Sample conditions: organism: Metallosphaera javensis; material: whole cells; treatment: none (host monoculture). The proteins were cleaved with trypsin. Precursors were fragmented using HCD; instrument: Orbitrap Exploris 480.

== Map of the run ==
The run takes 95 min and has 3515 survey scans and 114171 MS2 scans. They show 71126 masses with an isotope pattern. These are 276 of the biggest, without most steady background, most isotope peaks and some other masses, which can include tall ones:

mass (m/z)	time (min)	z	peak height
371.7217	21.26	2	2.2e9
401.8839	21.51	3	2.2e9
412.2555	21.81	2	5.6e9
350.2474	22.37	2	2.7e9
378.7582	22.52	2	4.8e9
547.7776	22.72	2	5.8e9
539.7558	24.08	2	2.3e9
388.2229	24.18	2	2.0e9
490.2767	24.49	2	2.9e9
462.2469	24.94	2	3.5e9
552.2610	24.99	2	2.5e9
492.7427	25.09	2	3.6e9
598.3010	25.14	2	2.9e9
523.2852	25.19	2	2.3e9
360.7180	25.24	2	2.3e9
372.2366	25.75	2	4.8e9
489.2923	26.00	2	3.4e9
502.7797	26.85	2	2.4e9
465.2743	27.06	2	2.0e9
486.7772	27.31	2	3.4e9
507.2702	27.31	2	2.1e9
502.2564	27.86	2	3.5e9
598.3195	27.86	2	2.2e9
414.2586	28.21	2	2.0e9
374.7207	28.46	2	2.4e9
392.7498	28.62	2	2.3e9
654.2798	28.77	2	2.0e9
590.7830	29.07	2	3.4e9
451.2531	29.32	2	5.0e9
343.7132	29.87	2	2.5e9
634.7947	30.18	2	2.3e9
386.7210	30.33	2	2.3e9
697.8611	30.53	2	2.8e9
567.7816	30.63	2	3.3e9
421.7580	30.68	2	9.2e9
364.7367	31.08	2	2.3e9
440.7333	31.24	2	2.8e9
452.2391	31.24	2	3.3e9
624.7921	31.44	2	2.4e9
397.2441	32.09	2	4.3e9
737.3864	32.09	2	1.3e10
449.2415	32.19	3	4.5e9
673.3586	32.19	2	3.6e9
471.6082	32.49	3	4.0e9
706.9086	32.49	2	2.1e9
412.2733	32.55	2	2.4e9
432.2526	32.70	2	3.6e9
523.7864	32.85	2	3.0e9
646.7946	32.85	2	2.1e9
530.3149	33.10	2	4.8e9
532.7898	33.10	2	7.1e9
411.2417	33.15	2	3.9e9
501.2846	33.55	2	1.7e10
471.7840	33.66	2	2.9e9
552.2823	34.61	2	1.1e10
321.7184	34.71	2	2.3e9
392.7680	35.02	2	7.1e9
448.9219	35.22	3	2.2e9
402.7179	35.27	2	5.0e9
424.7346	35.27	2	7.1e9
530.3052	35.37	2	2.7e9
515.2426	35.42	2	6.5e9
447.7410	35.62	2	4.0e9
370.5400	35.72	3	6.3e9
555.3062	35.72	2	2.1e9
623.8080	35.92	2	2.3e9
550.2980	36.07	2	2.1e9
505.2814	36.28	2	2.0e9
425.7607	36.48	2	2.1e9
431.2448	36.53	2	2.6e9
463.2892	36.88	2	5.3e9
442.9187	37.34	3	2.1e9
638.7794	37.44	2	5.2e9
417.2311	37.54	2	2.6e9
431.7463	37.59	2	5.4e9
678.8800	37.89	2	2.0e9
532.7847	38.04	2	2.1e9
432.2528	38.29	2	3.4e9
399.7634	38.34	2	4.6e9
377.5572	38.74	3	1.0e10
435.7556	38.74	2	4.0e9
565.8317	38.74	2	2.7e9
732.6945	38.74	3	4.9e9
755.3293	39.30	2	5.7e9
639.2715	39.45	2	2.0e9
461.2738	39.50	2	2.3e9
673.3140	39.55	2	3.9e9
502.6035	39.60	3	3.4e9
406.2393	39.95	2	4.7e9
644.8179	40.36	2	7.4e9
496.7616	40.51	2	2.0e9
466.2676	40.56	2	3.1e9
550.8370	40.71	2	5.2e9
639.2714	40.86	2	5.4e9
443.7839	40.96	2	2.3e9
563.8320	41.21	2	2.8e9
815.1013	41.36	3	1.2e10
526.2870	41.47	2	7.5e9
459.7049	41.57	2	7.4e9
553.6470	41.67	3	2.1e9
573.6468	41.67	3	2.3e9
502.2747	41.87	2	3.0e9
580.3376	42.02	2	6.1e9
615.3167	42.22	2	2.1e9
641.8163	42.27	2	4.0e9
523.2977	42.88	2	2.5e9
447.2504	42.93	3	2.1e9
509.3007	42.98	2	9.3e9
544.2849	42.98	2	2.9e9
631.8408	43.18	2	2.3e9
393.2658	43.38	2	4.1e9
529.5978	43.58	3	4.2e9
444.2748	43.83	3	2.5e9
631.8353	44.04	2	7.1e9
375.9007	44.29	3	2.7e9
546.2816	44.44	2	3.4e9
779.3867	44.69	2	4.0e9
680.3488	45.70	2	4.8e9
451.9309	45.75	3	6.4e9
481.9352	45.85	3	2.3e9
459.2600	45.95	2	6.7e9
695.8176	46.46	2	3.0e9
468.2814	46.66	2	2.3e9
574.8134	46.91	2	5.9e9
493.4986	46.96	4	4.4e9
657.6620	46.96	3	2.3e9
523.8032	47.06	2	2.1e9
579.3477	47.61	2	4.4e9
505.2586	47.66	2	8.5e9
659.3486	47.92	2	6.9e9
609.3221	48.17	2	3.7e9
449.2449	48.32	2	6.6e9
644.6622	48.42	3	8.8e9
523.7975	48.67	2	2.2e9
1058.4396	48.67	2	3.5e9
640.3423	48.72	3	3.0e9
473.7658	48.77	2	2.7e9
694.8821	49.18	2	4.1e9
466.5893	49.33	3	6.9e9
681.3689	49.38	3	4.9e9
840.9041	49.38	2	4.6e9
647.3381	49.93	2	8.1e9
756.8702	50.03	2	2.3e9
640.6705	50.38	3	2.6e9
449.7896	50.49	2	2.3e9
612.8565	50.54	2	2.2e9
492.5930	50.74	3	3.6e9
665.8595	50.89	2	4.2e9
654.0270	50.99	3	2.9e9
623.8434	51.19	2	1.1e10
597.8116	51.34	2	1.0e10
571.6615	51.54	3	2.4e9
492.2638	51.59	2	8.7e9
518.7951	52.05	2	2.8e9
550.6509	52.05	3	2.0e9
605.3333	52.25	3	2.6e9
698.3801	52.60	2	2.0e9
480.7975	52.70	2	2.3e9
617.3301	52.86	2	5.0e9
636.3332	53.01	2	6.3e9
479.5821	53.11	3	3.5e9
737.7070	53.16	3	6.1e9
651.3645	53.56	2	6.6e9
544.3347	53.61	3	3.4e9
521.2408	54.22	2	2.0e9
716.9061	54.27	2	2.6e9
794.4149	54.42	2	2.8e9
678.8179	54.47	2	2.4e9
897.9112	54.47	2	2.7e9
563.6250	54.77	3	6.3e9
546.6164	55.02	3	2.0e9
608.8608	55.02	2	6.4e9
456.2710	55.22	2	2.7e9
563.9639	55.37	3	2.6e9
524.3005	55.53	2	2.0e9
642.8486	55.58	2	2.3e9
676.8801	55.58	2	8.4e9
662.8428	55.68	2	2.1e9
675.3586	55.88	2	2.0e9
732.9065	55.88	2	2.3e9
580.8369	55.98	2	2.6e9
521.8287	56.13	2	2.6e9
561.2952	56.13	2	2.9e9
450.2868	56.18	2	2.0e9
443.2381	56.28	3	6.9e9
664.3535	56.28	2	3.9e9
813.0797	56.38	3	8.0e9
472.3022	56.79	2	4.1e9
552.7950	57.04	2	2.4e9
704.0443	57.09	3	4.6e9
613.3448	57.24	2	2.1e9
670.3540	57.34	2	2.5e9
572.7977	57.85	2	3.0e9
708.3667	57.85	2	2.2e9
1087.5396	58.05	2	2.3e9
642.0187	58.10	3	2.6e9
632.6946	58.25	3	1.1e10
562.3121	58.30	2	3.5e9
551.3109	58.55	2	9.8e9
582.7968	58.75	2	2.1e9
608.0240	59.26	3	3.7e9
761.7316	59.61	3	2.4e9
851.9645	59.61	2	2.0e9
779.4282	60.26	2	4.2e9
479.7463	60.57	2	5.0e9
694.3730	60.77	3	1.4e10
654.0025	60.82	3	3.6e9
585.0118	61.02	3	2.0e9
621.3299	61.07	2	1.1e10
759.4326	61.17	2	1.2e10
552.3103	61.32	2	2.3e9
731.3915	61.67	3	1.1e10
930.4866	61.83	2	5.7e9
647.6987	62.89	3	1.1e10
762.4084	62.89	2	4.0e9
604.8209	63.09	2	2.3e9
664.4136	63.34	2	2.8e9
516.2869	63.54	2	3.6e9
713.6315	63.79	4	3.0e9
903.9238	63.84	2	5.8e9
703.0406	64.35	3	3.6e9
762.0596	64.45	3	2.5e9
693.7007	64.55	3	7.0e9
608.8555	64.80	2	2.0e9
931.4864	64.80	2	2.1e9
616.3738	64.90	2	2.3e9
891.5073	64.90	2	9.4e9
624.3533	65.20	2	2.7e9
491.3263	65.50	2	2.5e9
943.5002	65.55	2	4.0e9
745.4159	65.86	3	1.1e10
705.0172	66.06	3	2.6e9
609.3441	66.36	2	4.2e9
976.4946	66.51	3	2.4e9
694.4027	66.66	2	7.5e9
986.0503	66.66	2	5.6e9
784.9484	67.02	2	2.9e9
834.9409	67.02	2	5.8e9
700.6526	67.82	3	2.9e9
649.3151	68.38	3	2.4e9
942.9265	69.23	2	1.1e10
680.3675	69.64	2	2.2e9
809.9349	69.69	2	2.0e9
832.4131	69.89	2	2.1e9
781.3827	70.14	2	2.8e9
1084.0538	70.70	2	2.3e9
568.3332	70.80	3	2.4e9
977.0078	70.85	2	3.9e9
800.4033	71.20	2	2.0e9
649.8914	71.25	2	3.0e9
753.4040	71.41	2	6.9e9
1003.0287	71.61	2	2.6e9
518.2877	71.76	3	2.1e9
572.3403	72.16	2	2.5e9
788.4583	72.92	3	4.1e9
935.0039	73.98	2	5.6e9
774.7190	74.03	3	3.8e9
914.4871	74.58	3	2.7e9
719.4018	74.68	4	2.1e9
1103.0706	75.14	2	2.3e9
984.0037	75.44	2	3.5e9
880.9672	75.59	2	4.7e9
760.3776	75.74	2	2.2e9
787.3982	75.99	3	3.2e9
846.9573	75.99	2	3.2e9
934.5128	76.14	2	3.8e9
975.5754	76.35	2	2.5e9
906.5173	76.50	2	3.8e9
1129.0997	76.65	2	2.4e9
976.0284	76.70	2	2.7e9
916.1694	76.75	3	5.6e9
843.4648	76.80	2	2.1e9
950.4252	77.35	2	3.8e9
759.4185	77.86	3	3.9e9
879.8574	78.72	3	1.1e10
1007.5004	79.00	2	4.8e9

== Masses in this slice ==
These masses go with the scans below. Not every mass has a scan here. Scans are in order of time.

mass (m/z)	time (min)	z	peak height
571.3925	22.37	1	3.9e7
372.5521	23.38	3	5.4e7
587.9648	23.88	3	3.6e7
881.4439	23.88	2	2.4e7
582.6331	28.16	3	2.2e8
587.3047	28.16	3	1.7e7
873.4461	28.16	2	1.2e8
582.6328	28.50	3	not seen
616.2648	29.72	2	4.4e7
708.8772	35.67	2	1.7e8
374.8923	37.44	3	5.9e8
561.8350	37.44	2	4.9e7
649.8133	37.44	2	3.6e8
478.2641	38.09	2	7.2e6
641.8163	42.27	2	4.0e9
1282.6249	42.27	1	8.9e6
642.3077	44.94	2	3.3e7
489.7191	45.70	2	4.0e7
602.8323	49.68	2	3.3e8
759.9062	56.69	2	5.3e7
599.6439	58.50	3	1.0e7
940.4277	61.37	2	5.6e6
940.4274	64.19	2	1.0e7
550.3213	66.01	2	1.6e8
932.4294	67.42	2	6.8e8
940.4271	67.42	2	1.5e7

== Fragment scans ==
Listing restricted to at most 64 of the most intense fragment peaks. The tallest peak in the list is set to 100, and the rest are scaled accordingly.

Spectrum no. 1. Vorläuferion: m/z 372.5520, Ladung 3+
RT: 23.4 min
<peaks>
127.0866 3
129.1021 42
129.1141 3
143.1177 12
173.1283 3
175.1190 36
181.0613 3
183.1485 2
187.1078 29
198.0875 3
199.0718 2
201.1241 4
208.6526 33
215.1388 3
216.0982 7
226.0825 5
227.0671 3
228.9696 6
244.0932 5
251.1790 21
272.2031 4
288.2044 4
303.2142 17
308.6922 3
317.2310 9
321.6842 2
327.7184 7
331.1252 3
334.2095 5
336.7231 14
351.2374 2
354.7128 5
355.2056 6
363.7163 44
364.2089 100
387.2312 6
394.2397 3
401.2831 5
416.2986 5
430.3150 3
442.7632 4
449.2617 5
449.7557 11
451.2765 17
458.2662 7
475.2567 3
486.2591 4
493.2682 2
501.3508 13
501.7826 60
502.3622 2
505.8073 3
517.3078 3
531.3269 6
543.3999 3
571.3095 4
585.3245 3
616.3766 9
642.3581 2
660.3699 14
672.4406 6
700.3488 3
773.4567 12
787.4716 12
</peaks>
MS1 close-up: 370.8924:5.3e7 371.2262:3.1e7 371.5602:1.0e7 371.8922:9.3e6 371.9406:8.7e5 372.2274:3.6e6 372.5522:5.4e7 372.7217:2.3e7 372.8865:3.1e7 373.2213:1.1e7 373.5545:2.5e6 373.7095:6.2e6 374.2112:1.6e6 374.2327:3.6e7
Annotated peaks: no assignments
Putative peptide: no confident match

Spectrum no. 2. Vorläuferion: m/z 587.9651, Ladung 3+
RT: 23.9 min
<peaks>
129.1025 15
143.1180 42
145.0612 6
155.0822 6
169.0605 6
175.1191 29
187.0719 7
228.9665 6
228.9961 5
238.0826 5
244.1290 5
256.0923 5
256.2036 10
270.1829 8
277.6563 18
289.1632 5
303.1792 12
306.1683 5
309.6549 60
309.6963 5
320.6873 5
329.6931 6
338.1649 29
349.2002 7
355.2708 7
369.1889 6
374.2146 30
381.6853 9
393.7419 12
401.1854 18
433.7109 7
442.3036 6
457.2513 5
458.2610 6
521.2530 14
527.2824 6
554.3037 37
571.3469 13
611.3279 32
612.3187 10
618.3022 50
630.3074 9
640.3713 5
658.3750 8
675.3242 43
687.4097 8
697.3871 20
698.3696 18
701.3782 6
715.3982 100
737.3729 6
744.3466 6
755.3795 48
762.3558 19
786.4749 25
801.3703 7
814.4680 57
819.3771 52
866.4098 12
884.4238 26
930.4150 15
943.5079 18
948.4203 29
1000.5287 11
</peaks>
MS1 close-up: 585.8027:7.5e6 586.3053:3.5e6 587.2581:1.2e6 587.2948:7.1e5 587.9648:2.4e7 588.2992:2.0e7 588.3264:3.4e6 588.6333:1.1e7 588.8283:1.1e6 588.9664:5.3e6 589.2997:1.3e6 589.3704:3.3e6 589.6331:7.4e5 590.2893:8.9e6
Annotated peaks:
mz,ion
175.12,y1 +R
303.18,y2 +Q
374.21,y3 +A
521.25,y4 +M(ox)
618.30,y5 +P
309.65,y5(2+)
675.32,y6 +G
338.16,y6(2+)
762.36,y7 +S
381.69,y7(2+)
819.38,y8 +G
948.42,y9 +E
256.20,b2 +IK(me)
355.27,b3 +V
442.30,b4 +S
571.35,b5 +E
658.38,b6 +S
329.69,b6(2+)
715.40,b7 +G
814.47,b8 +V
943.51,b9 +E
1000.53,b10 +G
457.25,y4-CH4SO
554.30,y5-CH4SO
277.66,y5-CH4SO(2+)
611.33,y6-CH4SO
306.17,y6-CH4SO(2+)
744.35,y7-H2O
755.38,y8-CH4SO
801.37,y8-H2O
401.19,y8-H2O(2+)
884.42,y9-CH4SO
930.42,y9-H2O
640.37,b6-H2O
320.69,b6-H2O(2+)
697.39,b7-H2O
698.37,b7-NH3
349.20,b7-H2O(2+)
612.32,b13-H2O(2+)
786.47,a8
145.06,int(SG)
155.08,int(GP)
169.06,int(EG-H2O)
187.07,int(EG)
244.13,int(SGV)
458.26,int(K(me)VSE)
Putative peptide: IK(me)VSESGVEGSGPM(ox)AQR (85%)

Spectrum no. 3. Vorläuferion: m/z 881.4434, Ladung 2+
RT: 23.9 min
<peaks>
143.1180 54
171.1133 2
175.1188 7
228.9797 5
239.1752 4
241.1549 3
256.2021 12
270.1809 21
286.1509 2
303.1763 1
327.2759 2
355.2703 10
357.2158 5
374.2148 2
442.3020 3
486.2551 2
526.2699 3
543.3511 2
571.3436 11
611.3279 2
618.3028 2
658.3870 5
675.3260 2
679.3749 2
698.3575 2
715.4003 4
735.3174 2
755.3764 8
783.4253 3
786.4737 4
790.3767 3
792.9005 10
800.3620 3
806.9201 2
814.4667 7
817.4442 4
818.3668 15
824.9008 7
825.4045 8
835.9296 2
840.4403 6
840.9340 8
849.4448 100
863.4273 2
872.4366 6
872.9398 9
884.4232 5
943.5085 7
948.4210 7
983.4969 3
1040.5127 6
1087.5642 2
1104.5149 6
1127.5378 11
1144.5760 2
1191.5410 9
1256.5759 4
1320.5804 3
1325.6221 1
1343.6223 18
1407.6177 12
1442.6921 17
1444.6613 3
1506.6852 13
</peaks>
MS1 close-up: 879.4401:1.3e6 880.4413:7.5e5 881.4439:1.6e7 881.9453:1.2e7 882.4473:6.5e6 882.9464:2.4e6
The same neutral mass as scan 2, in a different charge state and at about the same time. Shared peaks include scan 2's b8, b9, y1, y2, y3, y5, y6 and y9.
Annotated peaks:
mz,ion
175.12,y1 +R
303.18,y2 +Q
374.21,y3 +A
618.30,y5 +PM(ox)
675.33,y6 +G
948.42,y9 +EGS
1104.51,y11 +GV
1191.54,y12 +S
1320.58,y13 +E
1407.62,y14 +S
1506.69,y15 +V
824.90,y16(2+) +K(me)
256.20,b2 +IK(me)
355.27,b3 +V
442.30,b4 +S
571.34,b5 +E
715.40,b7 +SG
814.47,b8 +V
943.51,b9 +E
1087.56,b11 +GS
1144.58,b12 +G
286.15,y2-NH3
611.33,y6-CH4SO
698.36,y7-CH4SO
755.38,y8-CH4SO
884.42,y9-CH4SO
1040.51,y11-CH4SO
1127.54,y12-CH4SO
1343.62,y14-CH4SO
792.90,y16-CH4SO(2+)
239.18,b2-NH3
983.50,b10-NH3
1442.69,b15-NH3
327.28,a3
543.35,a5
786.47,a8
849.44,precursor-CH4SO(2+)
872.44,precursor-H2O(2+)
825.40,y16(2+) isotope
872.94,precursor-H2O(2+) isotope
Putative peptide: IK(me)VSESGVEGSGPM(ox)AQR (85%)

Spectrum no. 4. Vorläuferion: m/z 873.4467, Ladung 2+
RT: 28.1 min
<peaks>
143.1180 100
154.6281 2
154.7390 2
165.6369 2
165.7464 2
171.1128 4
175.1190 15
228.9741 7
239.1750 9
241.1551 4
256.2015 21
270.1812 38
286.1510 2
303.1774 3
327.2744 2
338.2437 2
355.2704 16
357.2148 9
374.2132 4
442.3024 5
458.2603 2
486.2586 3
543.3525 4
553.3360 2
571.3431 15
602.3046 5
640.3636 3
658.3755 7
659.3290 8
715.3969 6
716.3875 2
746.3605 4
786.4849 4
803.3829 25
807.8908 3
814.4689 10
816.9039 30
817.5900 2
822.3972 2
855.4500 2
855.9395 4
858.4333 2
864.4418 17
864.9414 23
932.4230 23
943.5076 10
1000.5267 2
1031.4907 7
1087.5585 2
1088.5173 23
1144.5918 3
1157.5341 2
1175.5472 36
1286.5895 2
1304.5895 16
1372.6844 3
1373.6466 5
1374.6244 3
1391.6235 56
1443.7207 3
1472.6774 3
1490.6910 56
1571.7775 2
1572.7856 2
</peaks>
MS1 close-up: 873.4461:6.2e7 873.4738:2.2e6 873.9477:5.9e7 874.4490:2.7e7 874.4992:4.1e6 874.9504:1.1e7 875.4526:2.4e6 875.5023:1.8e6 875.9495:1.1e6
Compared with scan 3, this peptide measures about 15.99 Da lighter. The peaks in common include scan 3's b7, b8, b9, b11, b12, y1, y2 and y3. Shifted by that mass: scan 3's y5 to 602.30, y6 to 659.33, y9 to 932.42, y11 to 1088.52, y12 to 1175.55.
Annotated peaks:
mz,ion
175.12,y1 +R
303.18,y2 +Q
374.21,y3 +A
602.30,y5 +PM
659.33,y6 +G
746.36,y7 +S
803.38,y8 +G
932.42,y9 +E
1031.49,y10 +V
1088.52,y11 +G
1175.55,y12 +S
1304.59,y13 +E
1391.62,y14 +S
1490.69,y15 +V
816.90,y16(2+) +K(me)
256.20,b2 +IK(me)
355.27,b3 +V
442.30,b4 +S
571.34,b5 +E
658.38,b6 +S
715.40,b7 +G
814.47,b8 +V
943.51,b9 +E
1000.53,b10 +G
1087.56,b11 +S
1144.59,b12 +G
1372.68,b14 +PM
1443.72,b15 +A
1571.78,b16 +Q
286.15,y2-NH3
1157.53,y12-H2O
1286.59,y13-H2O
1472.68,y15-H2O
807.89,y16-H2O(2+)
239.18,b2-NH3
338.24,b3-NH3
553.34,b5-H2O
640.36,b6-H2O
327.27,a3
543.35,a5
864.44,precursor-H2O(2+)
864.94,precursor-NH3(2+)
458.26,int(K(me)VSE)
1572.79,b16 isotope
Putative peptide: IK(me)VSESGVEGSGPMAQR (90%)

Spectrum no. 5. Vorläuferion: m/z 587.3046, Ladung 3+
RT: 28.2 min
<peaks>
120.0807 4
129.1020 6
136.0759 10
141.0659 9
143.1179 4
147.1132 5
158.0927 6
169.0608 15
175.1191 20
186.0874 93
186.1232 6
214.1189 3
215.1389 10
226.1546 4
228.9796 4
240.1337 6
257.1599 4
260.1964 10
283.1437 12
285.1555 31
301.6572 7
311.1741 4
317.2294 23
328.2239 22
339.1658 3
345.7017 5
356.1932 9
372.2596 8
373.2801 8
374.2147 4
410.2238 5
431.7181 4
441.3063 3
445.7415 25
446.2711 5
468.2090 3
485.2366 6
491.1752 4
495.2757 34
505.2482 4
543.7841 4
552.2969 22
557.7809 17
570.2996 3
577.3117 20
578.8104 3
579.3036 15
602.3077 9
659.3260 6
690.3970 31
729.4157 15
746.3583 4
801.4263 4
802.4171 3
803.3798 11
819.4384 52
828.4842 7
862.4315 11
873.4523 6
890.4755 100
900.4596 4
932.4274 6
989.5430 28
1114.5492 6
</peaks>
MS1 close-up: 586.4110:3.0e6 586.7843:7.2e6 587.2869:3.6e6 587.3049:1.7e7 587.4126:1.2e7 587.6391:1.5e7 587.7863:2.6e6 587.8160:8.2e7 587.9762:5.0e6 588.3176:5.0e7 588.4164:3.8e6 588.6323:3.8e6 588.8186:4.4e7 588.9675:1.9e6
Annotated peaks:
mz,ion
175.12,y1 +R
374.21,y3 +AQ
505.25,y4 +M
602.31,y5 +P
301.66,y5(2+)
659.33,y6 +G
746.36,y7 +S
803.38,y8 +G
932.43,y9 +E
729.42,b7
828.48,b8 +V
158.09,y1-NH3
Putative peptide: IK(me)VSE(me)SGVEGSGPMAQR (35%)

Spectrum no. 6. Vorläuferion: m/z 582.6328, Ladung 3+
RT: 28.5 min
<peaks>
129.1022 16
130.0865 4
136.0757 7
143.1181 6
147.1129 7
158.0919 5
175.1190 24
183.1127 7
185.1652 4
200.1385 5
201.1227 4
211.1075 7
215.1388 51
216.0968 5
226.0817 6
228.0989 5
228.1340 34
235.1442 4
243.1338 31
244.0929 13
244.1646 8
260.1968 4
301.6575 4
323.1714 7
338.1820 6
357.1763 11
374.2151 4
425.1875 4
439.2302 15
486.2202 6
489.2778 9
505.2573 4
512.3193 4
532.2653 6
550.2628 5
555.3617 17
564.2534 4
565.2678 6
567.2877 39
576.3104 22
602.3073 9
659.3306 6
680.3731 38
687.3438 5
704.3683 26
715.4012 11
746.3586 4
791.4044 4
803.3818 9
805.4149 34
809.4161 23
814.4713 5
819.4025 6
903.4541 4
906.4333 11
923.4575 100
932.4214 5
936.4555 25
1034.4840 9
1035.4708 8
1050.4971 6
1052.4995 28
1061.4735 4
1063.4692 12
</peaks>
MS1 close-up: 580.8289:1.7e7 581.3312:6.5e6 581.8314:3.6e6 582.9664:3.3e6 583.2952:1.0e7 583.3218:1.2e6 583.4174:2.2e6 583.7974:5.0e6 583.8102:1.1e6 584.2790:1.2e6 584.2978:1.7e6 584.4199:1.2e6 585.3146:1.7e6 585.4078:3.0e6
Annotated peaks:
mz,ion
175.12,y1 +R
374.22,y3 +AQ
505.26,y4 +M
602.31,y5 +P
301.66,y5(2+)
659.33,y6 +G
746.36,y7 +S
803.38,y8 +G
932.42,y9 +E
715.40,b7
814.47,b8 +V
158.09,y1-NH3
Putative peptide: IK(me)VSESGVEGSGPMAQR (25%) / IKVSE(me)SGVEGSGPMAQR (10%)

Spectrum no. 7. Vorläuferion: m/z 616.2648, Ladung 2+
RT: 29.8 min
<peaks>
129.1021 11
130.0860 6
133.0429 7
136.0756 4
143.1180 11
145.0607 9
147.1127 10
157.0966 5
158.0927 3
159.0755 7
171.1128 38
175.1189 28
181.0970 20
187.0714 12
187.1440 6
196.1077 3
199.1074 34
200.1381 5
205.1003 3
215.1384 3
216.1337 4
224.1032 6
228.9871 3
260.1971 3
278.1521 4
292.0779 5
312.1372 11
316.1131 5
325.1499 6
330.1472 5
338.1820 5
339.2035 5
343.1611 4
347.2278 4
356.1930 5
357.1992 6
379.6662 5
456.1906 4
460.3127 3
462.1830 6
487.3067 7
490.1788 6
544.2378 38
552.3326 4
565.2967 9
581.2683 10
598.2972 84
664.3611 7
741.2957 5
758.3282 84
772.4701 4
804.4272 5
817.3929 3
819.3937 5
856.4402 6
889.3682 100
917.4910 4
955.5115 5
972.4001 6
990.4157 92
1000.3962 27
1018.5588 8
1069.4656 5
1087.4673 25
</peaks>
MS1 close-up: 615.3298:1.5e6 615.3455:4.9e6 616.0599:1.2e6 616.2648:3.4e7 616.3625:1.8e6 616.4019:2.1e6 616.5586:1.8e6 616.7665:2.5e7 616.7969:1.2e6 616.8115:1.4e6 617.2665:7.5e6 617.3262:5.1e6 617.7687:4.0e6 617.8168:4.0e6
Annotated peaks:
mz,ion
175.12,y1 +R
338.18,y2 +Y
598.30,y4 +PY
758.33,y5 +C(cam)
379.67,y5(2+)
889.37,y6 +M
990.42,y7 +T
1087.47,y8 +P
544.24,y8(2+)
145.06,b2 +GS
343.16,b4 +PT
158.09,y1-NH3
581.27,y4-NH3
741.30,y5-NH3
972.40,y7-H2O
1069.47,y8-H2O
224.10,b3-H2O
325.15,b4-H2O
456.19,b5-H2O
171.11,int(PT-CO)
181.10,int(PT-H2O)
199.11,int(PT)
292.08,int(MC(cam))
312.14,int(PTM-H2O)
330.15,int(PTM)
490.18,int(PTMC(cam))
133.04,C(cam) immonium
136.08,Y immonium
Putative peptide: GSPTMC(cam)PYYR (99%)

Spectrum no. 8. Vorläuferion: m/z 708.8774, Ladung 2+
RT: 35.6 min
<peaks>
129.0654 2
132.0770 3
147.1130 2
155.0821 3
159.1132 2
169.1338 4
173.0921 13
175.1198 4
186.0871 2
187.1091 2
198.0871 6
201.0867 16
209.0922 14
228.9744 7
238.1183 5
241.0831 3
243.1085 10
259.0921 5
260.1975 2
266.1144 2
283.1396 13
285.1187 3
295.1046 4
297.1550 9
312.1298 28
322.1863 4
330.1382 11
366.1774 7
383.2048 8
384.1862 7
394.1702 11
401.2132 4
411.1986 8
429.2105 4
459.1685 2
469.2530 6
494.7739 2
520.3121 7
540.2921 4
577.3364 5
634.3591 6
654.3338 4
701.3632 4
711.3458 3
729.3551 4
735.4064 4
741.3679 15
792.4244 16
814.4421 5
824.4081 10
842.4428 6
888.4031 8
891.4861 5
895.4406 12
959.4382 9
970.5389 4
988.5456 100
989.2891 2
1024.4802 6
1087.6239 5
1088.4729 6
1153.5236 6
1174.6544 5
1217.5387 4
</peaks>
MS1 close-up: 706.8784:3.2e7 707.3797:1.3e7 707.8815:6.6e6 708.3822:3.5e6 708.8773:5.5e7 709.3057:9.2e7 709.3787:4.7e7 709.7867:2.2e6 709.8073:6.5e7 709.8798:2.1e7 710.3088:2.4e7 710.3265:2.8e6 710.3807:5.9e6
Annotated peaks:
mz,ion
147.11,y1 +K
260.20,y2 +I
520.31,y4 +PY
577.34,y5 +G
634.36,y6 +G
735.41,y7 +T
792.42,y8 +G
891.49,y9 +V
988.55,y10 +P
494.77,y10(2+)
1087.62,y11 +V
1174.65,y12 +S
243.11,b3 +GGQ
330.14,b4 +S
429.21,b5 +V
970.54,y10-H2O
312.13,b4-H2O
411.20,b5-H2O
401.21,a5
155.08,int(GP)
159.11,int(SV-CO)
186.09,int(GQ)
187.11,int(SV)
Putative peptide: GGQSVPVGTGGPYIK (99%)
Probably co-isolated: AEEEAM(ox)SNAFFR (2+, m/z 709.31): y1 175.12, b2 201.09, y2 322.19, y3 469.25, y4 540.29, y5 654.33, y6 741.37, y7 888.40, y8 959.44

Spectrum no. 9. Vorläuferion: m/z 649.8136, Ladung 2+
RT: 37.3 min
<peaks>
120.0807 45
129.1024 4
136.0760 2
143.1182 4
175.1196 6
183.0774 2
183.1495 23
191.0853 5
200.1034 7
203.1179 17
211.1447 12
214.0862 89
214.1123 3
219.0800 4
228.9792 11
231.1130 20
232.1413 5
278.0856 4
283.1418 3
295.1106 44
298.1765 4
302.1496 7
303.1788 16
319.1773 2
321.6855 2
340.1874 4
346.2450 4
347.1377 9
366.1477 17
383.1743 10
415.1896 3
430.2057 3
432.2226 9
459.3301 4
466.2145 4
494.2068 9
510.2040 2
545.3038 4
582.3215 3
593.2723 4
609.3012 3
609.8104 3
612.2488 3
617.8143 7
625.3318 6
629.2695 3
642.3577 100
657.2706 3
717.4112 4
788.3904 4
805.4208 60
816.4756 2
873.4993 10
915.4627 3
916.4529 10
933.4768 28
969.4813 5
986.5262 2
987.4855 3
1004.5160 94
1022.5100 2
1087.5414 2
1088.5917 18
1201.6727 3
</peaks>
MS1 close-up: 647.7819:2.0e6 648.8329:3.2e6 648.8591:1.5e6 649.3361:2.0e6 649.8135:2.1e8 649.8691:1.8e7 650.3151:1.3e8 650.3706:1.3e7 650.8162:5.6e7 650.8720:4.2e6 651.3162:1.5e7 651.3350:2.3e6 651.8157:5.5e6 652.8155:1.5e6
Annotated peaks:
mz,ion
175.12,y1 +R
232.14,y2 +G
303.18,y3 +A
432.22,y4 +E
545.30,y5 +I
642.36,y6 +P
321.69,y6(2+)
805.42,y7 +Y
933.48,y8 +Q
1004.52,y9 +A
295.11,b2 +FM(ox)
366.15,b3 +A
494.21,b4 +Q
657.27,b5 +Y
415.19,y4-NH3
625.33,y6-NH3
788.39,y7-NH3
915.46,y8-H2O
916.45,y8-NH3
987.49,y9-NH3
231.11,b2-CH4SO
302.15,b3-CH4SO
430.21,b4-CH4SO
593.27,b5-CH4SO
466.21,a4
617.81,precursor-CH4SO(2+)
183.15,int(PI-CO)
191.09,int(M(ox)A-CO)
200.10,int(AQ)
211.14,int(PI)
219.08,int(M(ox)A)
340.19,int(PIE)
347.14,int(M(ox)AQ)
510.20,int(M(ox)AQY)
120.08,F immonium
136.08,Y immonium
Putative peptide: FM(ox)AQYPIEAGR (99%)

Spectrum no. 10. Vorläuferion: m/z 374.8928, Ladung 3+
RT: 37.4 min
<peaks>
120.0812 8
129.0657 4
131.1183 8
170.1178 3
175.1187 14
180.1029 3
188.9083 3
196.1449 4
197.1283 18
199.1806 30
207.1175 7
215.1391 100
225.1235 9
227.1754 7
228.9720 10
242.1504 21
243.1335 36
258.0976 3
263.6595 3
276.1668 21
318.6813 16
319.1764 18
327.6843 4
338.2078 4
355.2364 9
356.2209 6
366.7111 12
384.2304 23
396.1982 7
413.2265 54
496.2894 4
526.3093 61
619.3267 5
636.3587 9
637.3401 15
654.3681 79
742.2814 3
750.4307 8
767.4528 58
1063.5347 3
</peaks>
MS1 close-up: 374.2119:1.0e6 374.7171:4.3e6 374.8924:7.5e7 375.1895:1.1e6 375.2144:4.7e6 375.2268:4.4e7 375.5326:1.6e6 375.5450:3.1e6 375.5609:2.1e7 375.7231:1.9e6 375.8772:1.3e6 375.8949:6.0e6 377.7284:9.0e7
Annotated peaks:
mz,ion
175.12,y1 +R
276.17,y2 +T
413.23,y3 +H
207.12,y3(2+)
526.31,y4 +I
263.66,y4(2+)
654.37,y5 +Q
327.68,y5(2+)
767.45,y6 +L
384.23,y6(2+)
243.13,b2 +LE
356.22,b3 +I
396.20,y3-NH3
636.36,y5-H2O
637.34,y5-NH3
318.68,y5-H2O(2+)
319.18,y5-NH3(2+)
750.43,y6-NH3
496.29,y8-H2O(2+)
225.12,b2-H2O
338.21,b3-H2O
215.14,a2
199.18,int(IL-CO)
227.18,int(IL)
242.15,int(LQ)
355.24,int(ILQ)
Putative peptide: LEILQIHTR (99%)

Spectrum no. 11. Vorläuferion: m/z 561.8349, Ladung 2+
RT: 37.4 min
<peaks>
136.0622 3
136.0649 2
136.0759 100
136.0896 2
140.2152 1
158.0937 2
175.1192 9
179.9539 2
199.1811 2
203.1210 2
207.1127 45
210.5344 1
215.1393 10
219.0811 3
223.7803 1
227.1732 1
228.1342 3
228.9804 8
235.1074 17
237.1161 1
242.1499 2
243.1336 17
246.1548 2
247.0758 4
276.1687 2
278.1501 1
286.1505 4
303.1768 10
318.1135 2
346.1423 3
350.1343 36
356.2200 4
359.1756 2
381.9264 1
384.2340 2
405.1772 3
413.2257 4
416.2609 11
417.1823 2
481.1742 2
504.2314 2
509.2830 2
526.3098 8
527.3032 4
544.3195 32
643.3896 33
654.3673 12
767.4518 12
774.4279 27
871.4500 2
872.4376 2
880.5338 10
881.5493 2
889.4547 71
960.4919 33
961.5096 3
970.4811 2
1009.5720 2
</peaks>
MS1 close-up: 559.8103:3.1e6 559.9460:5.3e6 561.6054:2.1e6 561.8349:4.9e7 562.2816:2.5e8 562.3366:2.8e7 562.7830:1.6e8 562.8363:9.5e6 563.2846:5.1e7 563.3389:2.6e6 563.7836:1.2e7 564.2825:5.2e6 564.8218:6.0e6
Same neutral mass as scan 10, at another charge and at about the same time. Shared peaks include scan 10's b3, y1, y2, y3, y4, y5, y6 and y6(2+).
Annotated peaks:
mz,ion
175.12,y1 +R
276.17,y2 +T
413.23,y3 +H
526.31,y4 +I
654.37,y5 +Q
767.45,y6 +L
384.23,y6(2+)
880.53,y7 +I
1009.57,y8 +E
243.13,b2 +LE
356.22,b3 +I
158.09,y1-NH3
509.28,y4-NH3
215.14,a2
Putative peptide: LEILQIHTR (99%)
Probably co-isolated: YADMVQIGAR (2+, m/z 562.28): b2 235.11, y2 246.15, y3 303.18, b3 350.13, y4 416.26, b4 481.17, y5 544.32, y6 643.39, y7 774.43, y8 889.45, y9 960.49

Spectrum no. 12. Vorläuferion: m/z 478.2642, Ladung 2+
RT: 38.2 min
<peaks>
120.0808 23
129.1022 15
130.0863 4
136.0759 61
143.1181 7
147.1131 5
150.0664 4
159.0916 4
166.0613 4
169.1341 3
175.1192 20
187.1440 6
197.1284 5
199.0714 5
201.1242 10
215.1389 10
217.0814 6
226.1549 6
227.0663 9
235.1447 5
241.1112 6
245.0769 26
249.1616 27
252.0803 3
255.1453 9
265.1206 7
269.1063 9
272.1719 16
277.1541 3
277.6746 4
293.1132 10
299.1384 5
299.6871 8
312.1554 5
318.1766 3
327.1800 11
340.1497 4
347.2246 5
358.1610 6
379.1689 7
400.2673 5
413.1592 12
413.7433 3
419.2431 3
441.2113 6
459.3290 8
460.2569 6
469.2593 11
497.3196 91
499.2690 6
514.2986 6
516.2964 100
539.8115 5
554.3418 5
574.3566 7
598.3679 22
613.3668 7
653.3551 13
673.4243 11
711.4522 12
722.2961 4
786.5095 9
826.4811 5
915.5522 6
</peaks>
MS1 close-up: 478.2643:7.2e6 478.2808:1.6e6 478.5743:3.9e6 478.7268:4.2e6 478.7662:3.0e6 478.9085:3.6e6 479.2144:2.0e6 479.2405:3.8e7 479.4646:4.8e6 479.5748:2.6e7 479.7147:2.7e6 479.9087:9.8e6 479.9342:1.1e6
Annotated peaks:
mz,ion
175.12,y1 +R
272.17,y2 +P
400.27,y3 +K
497.32,y4 +P
249.16,y4(2+)
598.37,y5 +T
299.69,y5(2+)
711.45,y6 +L
826.48,y7 +D
413.74,y7(2+)
245.08,b2 +ED
358.16,b3 +L
255.15,y2-NH3
347.22,y6-H2O(2+)
227.07,b2-H2O
340.15,b3-H2O
217.08,a2
469.26,precursor-H2O(2+)
Putative peptide: EDLTPKPR (99%)

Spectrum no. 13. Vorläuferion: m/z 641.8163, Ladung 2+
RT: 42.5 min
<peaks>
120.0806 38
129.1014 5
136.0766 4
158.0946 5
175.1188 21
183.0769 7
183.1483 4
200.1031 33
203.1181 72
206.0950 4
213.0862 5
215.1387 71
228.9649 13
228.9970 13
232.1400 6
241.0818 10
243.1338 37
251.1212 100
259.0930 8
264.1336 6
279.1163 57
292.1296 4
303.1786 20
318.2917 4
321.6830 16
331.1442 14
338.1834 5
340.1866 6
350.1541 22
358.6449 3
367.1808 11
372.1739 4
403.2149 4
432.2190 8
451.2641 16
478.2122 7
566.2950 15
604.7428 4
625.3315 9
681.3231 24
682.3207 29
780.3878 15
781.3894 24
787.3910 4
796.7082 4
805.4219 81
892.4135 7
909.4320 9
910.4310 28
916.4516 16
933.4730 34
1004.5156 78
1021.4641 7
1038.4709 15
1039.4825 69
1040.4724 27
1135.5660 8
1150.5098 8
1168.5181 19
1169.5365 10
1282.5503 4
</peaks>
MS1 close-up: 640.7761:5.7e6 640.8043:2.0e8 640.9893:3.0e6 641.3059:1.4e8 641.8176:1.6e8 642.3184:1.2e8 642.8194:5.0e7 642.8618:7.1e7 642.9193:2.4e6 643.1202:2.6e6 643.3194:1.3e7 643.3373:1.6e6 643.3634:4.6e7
Compared with scan 9, this peptide measures about 15.99 Da lighter. The peaks in common include scan 9's y1, y2, y3, y4, y6(2+), y7, y8 and y9. Moved by the same mass: scan 9's b2 to 279.12, b3 to 350.15, b4 to 478.21.
Annotated peaks:
mz,ion
175.12,y1 +R
232.14,y2 +G
303.18,y3 +A
432.22,y4 +E
321.68,y6(2+) +PI
805.42,y7 +Y
403.21,y7(2+)
933.47,y8 +Q
1004.52,y9 +A
1135.57,y10 +M
279.12,b2 +FM
350.15,b3 +A
478.21,b4 +Q
158.09,y1-NH3
625.33,y6-NH3
916.45,y8-NH3
251.12,a2
200.10,int(AQ)
264.13,int(QY-CO)
292.13,int(QY)
331.14,int(MAQ)
340.19,int(PIE)
120.08,F immonium
136.08,Y immonium
Putative peptide: FMAQYPIEAGR (99%)
Probably co-isolated: LEEEVDDLYR (2+, m/z 640.80): b2 243.13, y2 338.18, b3 372.17, y3 451.26, y4 566.30, y5 681.32, y6 780.39, y7 909.43, y8 1038.47

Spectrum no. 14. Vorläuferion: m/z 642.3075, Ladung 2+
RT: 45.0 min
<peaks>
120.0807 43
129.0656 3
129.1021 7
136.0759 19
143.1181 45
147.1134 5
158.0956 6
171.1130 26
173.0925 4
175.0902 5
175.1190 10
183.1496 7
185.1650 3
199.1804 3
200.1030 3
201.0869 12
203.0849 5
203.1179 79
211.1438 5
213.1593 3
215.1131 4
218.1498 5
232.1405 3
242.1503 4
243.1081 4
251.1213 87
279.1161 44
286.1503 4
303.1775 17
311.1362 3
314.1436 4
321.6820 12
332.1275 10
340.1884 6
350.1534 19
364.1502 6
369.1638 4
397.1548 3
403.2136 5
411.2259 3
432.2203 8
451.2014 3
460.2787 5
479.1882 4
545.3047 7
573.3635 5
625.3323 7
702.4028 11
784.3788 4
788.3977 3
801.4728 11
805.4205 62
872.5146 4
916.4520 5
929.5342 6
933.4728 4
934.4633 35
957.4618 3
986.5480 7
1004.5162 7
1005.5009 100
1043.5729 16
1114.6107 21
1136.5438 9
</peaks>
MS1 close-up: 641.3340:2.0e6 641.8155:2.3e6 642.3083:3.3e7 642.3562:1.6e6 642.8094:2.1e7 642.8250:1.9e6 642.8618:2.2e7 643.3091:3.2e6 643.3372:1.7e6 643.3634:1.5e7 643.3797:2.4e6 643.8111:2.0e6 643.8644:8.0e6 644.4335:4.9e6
Compared with scan 13, this peptide measures about 0.98 Da heavier. Recurring here: that scan's b3, y1, y2, y3, y4, y6(2+), y7 and y7(2+). Shifted by that mass: scan 13's y8 to 934.46, y9 to 1005.50, y10 to 1136.54.
Annotated peaks:
mz,ion
175.12,y1 +R
232.14,y2 +G
303.18,y3 +A
432.22,y4 +E
545.30,y5 +I
321.68,y6(2+) +P
805.42,y7 +Y
403.21,y7(2+)
934.46,y8 +Q(deam)
1005.50,y9 +A
1136.54,y10 +M
279.12,b2 +FM
350.15,b3 +A
215.11,y2-NH3
286.15,y3-NH3
625.33,y6-NH3
788.40,y7-NH3
916.45,y8-H2O
251.12,a2
129.07,int(AG)
173.09,int(AQ(deam)-CO)
175.09,int(MA-CO)
183.15,int(PI-CO)
201.09,int(AQ(deam))
203.08,int(MA)
211.14,int(PI)
332.13,int(MAQ(deam))
340.19,int(PIE)
364.15,int(AQ(deam)Y)
411.23,int(PIEA)
120.08,F immonium
136.08,Y immonium
Putative peptide: FMAQ(deam)YPIEAGR (99%)

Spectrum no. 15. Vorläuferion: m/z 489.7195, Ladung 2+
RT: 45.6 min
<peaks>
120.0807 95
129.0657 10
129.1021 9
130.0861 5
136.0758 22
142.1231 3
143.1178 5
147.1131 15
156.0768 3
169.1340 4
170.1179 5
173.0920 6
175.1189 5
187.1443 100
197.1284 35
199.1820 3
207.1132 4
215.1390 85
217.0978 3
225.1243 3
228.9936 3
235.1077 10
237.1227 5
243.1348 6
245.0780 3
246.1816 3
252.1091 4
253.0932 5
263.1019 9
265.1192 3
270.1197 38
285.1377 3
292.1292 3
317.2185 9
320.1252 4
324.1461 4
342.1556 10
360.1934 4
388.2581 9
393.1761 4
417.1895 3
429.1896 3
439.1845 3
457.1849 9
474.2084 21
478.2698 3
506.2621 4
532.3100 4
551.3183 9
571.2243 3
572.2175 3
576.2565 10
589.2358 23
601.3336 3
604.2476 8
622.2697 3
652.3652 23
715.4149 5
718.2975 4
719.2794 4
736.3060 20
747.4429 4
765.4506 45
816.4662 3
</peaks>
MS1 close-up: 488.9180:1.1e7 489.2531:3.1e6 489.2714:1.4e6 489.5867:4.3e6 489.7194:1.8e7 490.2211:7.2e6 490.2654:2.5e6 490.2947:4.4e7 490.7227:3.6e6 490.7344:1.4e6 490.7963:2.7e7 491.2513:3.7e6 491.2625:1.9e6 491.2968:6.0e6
Annotated peaks:
mz,ion
270.12,y2 +HN
417.19,y3 +F
474.21,y4 +G
589.24,y5 +D
736.31,y6 +F
243.13,b2 +EI
252.11,y2-H2O
253.09,y2-NH3
457.18,y4-NH3
571.22,y5-H2O
572.22,y5-NH3
718.30,y6-H2O
719.28,y6-NH3
225.12,b2-H2O
215.14,a2
235.11,int(FD-CO)
263.10,int(FD)
320.13,int(FDG)
342.16,int(GFH)
120.08,F immonium
Putative peptide: EIFDGFHN (98%)
Probably co-isolated: TLLTYAGIK (2+, m/z 490.29): y1 147.11, y3 317.22, y4 388.26, y5 551.32, y6 652.37, y7 765.45

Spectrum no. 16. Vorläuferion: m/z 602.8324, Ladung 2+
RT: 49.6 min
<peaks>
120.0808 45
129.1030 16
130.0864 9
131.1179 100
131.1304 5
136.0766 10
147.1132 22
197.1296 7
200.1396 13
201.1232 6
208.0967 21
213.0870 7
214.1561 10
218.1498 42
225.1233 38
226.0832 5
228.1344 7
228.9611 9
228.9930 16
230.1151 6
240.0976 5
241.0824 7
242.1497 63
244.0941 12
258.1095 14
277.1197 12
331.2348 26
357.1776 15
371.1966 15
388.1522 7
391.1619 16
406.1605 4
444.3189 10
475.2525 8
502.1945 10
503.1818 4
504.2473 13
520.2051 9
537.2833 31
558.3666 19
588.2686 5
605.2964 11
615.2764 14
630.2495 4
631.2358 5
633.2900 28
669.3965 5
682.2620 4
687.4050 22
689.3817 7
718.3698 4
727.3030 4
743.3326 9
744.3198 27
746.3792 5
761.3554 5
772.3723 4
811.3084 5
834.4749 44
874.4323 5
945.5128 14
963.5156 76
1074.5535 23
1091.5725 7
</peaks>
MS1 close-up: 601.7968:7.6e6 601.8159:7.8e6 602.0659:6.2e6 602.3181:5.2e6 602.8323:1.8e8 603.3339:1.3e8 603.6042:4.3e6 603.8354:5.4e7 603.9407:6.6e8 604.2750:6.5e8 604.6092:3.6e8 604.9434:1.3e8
Annotated peaks: no assignments
Putative peptide: unidentified

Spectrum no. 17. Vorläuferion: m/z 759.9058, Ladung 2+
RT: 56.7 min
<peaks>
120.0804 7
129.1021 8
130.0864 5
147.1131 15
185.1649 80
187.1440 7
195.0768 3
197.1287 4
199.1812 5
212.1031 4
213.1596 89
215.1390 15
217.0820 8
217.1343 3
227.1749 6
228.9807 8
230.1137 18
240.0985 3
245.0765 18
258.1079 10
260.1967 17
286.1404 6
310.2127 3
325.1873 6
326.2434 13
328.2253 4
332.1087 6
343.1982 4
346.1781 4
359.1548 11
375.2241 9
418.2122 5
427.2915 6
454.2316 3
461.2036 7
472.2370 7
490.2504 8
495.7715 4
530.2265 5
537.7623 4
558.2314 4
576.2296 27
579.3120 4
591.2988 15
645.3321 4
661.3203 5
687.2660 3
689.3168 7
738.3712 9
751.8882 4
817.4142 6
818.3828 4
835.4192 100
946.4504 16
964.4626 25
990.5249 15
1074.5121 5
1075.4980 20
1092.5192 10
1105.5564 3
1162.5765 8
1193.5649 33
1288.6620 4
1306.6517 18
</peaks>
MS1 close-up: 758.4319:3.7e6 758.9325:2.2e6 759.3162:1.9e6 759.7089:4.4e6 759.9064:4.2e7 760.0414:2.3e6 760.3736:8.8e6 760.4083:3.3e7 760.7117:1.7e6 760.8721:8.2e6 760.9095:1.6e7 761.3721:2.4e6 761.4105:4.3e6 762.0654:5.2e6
Annotated peaks:
mz,ion
147.11,y1 +K
260.20,y2 +I
375.22,y3 +D
490.25,y4 +D
591.30,y5 +T
738.37,y6 +F
835.42,y7 +P
418.21,y7(2+)
964.46,y8 +E
1092.52,y9 +Q
1193.56,y10 +T
1306.65,y11 +L
213.16,b2 +VL
326.24,b3 +L
427.29,b4 +T
129.10,y1-H2O
130.09,y1-NH3
472.24,y4-H2O
817.41,y7-H2O
946.45,y8-H2O
1074.51,y9-H2O
1075.50,y9-NH3
537.76,y9-H2O(2+)
185.16,a2
187.14,int(LT-CO)
197.13,int(LT-H2O)
199.18,int(LL-CO)
212.10,int(TQ-H2O)
215.14,int(LT)
217.08,int(TD)
227.17,int(LL)
230.11,int(TQ)
240.10,int(QE-H2O)
258.11,int(QE)
310.21,int(LLT-H2O)
325.19,int(LTQ-H2O)
328.23,int(LLT)
332.11,int(TDD)
343.20,int(LTQ)
346.18,int(PFT)
359.15,int(TQE)
461.20,int(PFTD)
576.23,int(PFTDD)
689.32,int(PFTDDI)
120.08,F immonium
Putative peptide: VLLTQEPFTDDIK (99%)

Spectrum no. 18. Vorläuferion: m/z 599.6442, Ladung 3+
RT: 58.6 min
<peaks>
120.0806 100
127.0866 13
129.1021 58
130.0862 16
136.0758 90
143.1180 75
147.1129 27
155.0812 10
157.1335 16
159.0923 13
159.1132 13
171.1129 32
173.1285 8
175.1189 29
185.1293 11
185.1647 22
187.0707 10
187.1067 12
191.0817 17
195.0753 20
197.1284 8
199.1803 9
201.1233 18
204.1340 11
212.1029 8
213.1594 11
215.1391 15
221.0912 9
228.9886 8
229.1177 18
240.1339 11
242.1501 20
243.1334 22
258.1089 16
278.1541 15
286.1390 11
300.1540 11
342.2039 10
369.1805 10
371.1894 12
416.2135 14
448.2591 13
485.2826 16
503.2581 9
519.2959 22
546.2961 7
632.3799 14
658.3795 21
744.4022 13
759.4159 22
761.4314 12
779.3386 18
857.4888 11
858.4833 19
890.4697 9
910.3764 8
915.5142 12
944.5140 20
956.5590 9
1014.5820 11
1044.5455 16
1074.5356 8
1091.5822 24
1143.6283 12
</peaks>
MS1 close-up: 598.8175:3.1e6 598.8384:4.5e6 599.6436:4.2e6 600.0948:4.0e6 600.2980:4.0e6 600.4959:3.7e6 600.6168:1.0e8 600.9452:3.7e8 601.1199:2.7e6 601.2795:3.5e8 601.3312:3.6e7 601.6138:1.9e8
Annotated peaks:
mz,ion
175.12,y1 +R
944.51,y8
1091.58,y9 +F
546.30,y9(2+)
221.09,b2 +YG
286.14,int(GLD)
300.15,int(LDA)
120.08,F immonium
136.08,Y immonium
Putative peptide: YGLDASVFGEDINKIR (90%)

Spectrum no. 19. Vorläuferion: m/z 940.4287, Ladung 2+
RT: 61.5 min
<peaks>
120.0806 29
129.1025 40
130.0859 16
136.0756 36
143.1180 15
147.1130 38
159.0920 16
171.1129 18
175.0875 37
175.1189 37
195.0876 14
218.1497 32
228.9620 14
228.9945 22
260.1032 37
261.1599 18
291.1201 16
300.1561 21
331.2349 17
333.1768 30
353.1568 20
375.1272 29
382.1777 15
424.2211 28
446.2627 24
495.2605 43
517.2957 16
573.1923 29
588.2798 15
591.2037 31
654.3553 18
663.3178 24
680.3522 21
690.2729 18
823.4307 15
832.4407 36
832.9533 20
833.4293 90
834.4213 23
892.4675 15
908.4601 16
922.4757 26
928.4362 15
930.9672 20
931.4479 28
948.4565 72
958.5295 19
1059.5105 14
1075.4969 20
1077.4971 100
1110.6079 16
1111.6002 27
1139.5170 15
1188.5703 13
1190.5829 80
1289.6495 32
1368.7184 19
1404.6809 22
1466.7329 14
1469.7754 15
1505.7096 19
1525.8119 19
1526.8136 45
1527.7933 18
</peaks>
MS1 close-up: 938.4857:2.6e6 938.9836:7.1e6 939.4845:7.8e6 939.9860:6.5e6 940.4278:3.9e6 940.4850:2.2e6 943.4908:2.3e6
Annotated peaks:
mz,ion
175.12,y1 +R
663.32,y6
833.43,y8 +GI
948.46,y9 +D
1077.50,y10 +E
1190.58,y11 +I
1289.65,y12 +V
1404.68,y13 +D
1505.71,y14 +T
260.10,b2 +W(ox)G
375.13,b3 +D
591.20,b5 +TD
690.27,b6 +V
573.19,b5-H2O
175.09,a1
143.12,int(GI-CO)
171.11,int(GI)
159.09,W immonium
Putative peptide: W(ox)GDTDVIEDGIGTWGSR (75%)

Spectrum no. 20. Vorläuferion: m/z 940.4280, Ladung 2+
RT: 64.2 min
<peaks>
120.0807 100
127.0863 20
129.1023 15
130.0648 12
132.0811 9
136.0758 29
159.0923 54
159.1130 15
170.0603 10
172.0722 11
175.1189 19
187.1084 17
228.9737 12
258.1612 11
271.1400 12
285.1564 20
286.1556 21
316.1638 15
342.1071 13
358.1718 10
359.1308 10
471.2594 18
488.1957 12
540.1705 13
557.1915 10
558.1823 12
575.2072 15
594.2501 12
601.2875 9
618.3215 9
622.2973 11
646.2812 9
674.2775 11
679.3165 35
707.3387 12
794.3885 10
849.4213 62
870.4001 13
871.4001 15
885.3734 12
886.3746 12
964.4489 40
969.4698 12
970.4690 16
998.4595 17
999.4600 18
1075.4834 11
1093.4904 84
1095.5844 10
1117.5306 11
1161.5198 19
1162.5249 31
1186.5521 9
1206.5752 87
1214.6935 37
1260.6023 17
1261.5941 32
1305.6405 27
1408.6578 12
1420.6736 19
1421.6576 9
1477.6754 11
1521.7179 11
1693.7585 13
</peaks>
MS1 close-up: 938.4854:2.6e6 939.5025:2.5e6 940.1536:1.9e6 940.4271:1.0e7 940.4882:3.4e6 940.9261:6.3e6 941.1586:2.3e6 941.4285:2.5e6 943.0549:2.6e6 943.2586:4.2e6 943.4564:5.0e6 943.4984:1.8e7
Annotated peaks:
mz,ion
175.12,y1 +R
622.30,y5
679.32,y6 +G
849.42,y8 +GI
964.45,y9 +D
1093.49,y10 +E
1206.58,y11 +I
1305.64,y12 +V
1420.67,y13 +D
1521.72,y14 +T
1693.76,y16 +GD
359.13,b3 +WGD
575.21,b5 +TD
674.28,b6 +V
1075.48,y10-H2O
646.28,a6
159.09,W immonium
Putative peptide: WGDTDVIEDGIGTW(ox)GSR (70%)

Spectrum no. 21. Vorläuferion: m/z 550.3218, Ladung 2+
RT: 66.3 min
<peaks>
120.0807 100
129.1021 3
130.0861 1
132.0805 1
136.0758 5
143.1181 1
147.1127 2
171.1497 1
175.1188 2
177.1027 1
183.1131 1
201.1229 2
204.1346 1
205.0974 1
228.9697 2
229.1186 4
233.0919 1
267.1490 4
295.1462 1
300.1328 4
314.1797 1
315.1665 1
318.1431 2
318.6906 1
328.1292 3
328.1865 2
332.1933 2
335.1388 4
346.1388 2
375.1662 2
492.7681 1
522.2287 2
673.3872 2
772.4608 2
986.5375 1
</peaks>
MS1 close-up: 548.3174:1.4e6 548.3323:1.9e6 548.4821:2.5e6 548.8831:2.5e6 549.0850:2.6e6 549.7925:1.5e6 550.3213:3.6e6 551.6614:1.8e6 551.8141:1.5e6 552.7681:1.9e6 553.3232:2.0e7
Annotated peaks:
mz,ion
147.11,y1 +K
772.46,y8
986.54,y10 +VD
328.19,b3 +LVD
129.10,y1-H2O
130.09,y1-NH3
Putative peptide: LVDLSSAPGIK (50%)

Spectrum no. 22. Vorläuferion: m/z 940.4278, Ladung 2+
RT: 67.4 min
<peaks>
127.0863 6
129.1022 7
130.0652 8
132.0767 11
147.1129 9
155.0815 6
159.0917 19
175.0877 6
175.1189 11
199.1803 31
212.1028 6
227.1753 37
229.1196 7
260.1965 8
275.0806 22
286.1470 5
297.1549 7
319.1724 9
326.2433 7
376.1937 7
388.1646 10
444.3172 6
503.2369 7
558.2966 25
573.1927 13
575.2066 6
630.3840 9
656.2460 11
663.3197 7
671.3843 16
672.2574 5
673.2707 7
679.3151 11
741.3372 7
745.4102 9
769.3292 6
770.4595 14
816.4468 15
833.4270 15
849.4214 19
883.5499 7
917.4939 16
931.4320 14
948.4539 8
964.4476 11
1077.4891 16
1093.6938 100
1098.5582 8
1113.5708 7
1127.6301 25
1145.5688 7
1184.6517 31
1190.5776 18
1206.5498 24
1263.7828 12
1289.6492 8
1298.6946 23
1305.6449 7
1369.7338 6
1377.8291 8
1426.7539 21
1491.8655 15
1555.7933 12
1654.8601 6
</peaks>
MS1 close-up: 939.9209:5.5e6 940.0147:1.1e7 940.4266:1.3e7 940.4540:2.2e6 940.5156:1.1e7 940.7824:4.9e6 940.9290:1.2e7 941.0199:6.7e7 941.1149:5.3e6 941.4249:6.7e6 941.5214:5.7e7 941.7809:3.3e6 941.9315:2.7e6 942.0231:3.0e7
Annotated peaks: no assignments
Putative peptide: no reliable match

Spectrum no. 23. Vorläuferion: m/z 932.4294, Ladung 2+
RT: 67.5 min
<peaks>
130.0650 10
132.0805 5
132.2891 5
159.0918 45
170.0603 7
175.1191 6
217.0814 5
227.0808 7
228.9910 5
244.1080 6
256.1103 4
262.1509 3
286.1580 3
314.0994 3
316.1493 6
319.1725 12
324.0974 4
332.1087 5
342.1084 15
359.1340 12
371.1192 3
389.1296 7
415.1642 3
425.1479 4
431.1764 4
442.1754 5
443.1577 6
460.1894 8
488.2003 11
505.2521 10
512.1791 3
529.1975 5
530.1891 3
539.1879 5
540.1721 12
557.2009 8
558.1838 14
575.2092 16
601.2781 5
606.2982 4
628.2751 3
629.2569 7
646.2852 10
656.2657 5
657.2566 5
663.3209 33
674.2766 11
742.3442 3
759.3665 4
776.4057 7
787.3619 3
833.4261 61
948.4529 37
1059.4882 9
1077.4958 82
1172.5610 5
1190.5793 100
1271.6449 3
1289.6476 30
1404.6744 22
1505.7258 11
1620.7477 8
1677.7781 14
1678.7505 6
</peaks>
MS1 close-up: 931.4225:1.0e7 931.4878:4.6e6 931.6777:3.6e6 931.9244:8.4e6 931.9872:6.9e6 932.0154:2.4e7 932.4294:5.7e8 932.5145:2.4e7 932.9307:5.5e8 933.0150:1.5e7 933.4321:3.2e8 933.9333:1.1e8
Annotated peaks:
mz,ion
175.12,y1 +R
262.15,y2 +S
319.17,y3 +G
505.25,y4 +W
606.30,y5 +T
663.32,y6 +G
776.41,y7 +I
833.43,y8 +G
948.45,y9 +D
1077.50,y10 +E
1190.58,y11 +I
1289.65,y12 +V
1404.67,y13 +D
1505.73,y14 +T
1620.75,y15 +D
1677.78,y16 +G
244.11,b2 +WG
359.13,b3 +D
575.21,b5 +TD
674.28,b6 +V
787.36,b7 +I
1059.49,y10-H2O
1172.56,y11-H2O
1271.64,y12-H2O
442.18,b4-H2O
557.20,b5-H2O
656.27,b6-H2O
646.29,a6
759.37,a7
217.08,int(DT)
314.10,int(DTD-H2O)
316.15,int(TDV)
332.11,int(DTD)
389.13,int(GDTD)
431.18,int(DTDV)
159.09,W immonium
Putative peptide: WGDTDVIEDGIGTWGSR (99%)

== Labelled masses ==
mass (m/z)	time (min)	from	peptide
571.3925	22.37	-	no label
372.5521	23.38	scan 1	no label
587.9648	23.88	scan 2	IK(me)VSESGVEGSGPM(ox)AQR
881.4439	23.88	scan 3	IK(me)VSESGVEGSGPM(ox)AQR
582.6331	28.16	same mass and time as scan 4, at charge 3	IK(me)VSESGVEGSGPMAQR
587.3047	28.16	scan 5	IK(me)VSE(me)SGVEGSGPMAQR (only a guess)
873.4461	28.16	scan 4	IK(me)VSESGVEGSGPMAQR
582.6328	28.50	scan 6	IK(me)VSESGVEGSGPMAQR (only a guess)
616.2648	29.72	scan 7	GSPTMC(cam)PYYR
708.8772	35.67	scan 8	GGQSVPVGTGGPYIK
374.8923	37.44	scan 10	LEILQIHTR
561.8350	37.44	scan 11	LEILQIHTR
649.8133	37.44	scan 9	FM(ox)AQYPIEAGR
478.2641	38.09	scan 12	EDLTPKPR
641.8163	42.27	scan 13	FMAQYPIEAGR
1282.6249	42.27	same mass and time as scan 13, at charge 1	FMAQYPIEAGR
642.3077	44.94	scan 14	FMAQ(deam)YPIEAGR
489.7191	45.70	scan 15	EIFDGFHN
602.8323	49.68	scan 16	no label
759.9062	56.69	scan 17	VLLTQEPFTDDIK
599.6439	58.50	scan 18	YGLDASVFGEDINKIR
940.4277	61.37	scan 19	W(ox)GDTDVIEDGIGTWGSR (uncertain)
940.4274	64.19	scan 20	WGDTDVIEDGIGTW(ox)GSR (uncertain)
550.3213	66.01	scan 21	LVDLSSAPGIK (uncertain)
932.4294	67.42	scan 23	WGDTDVIEDGIGTWGSR
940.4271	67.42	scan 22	no label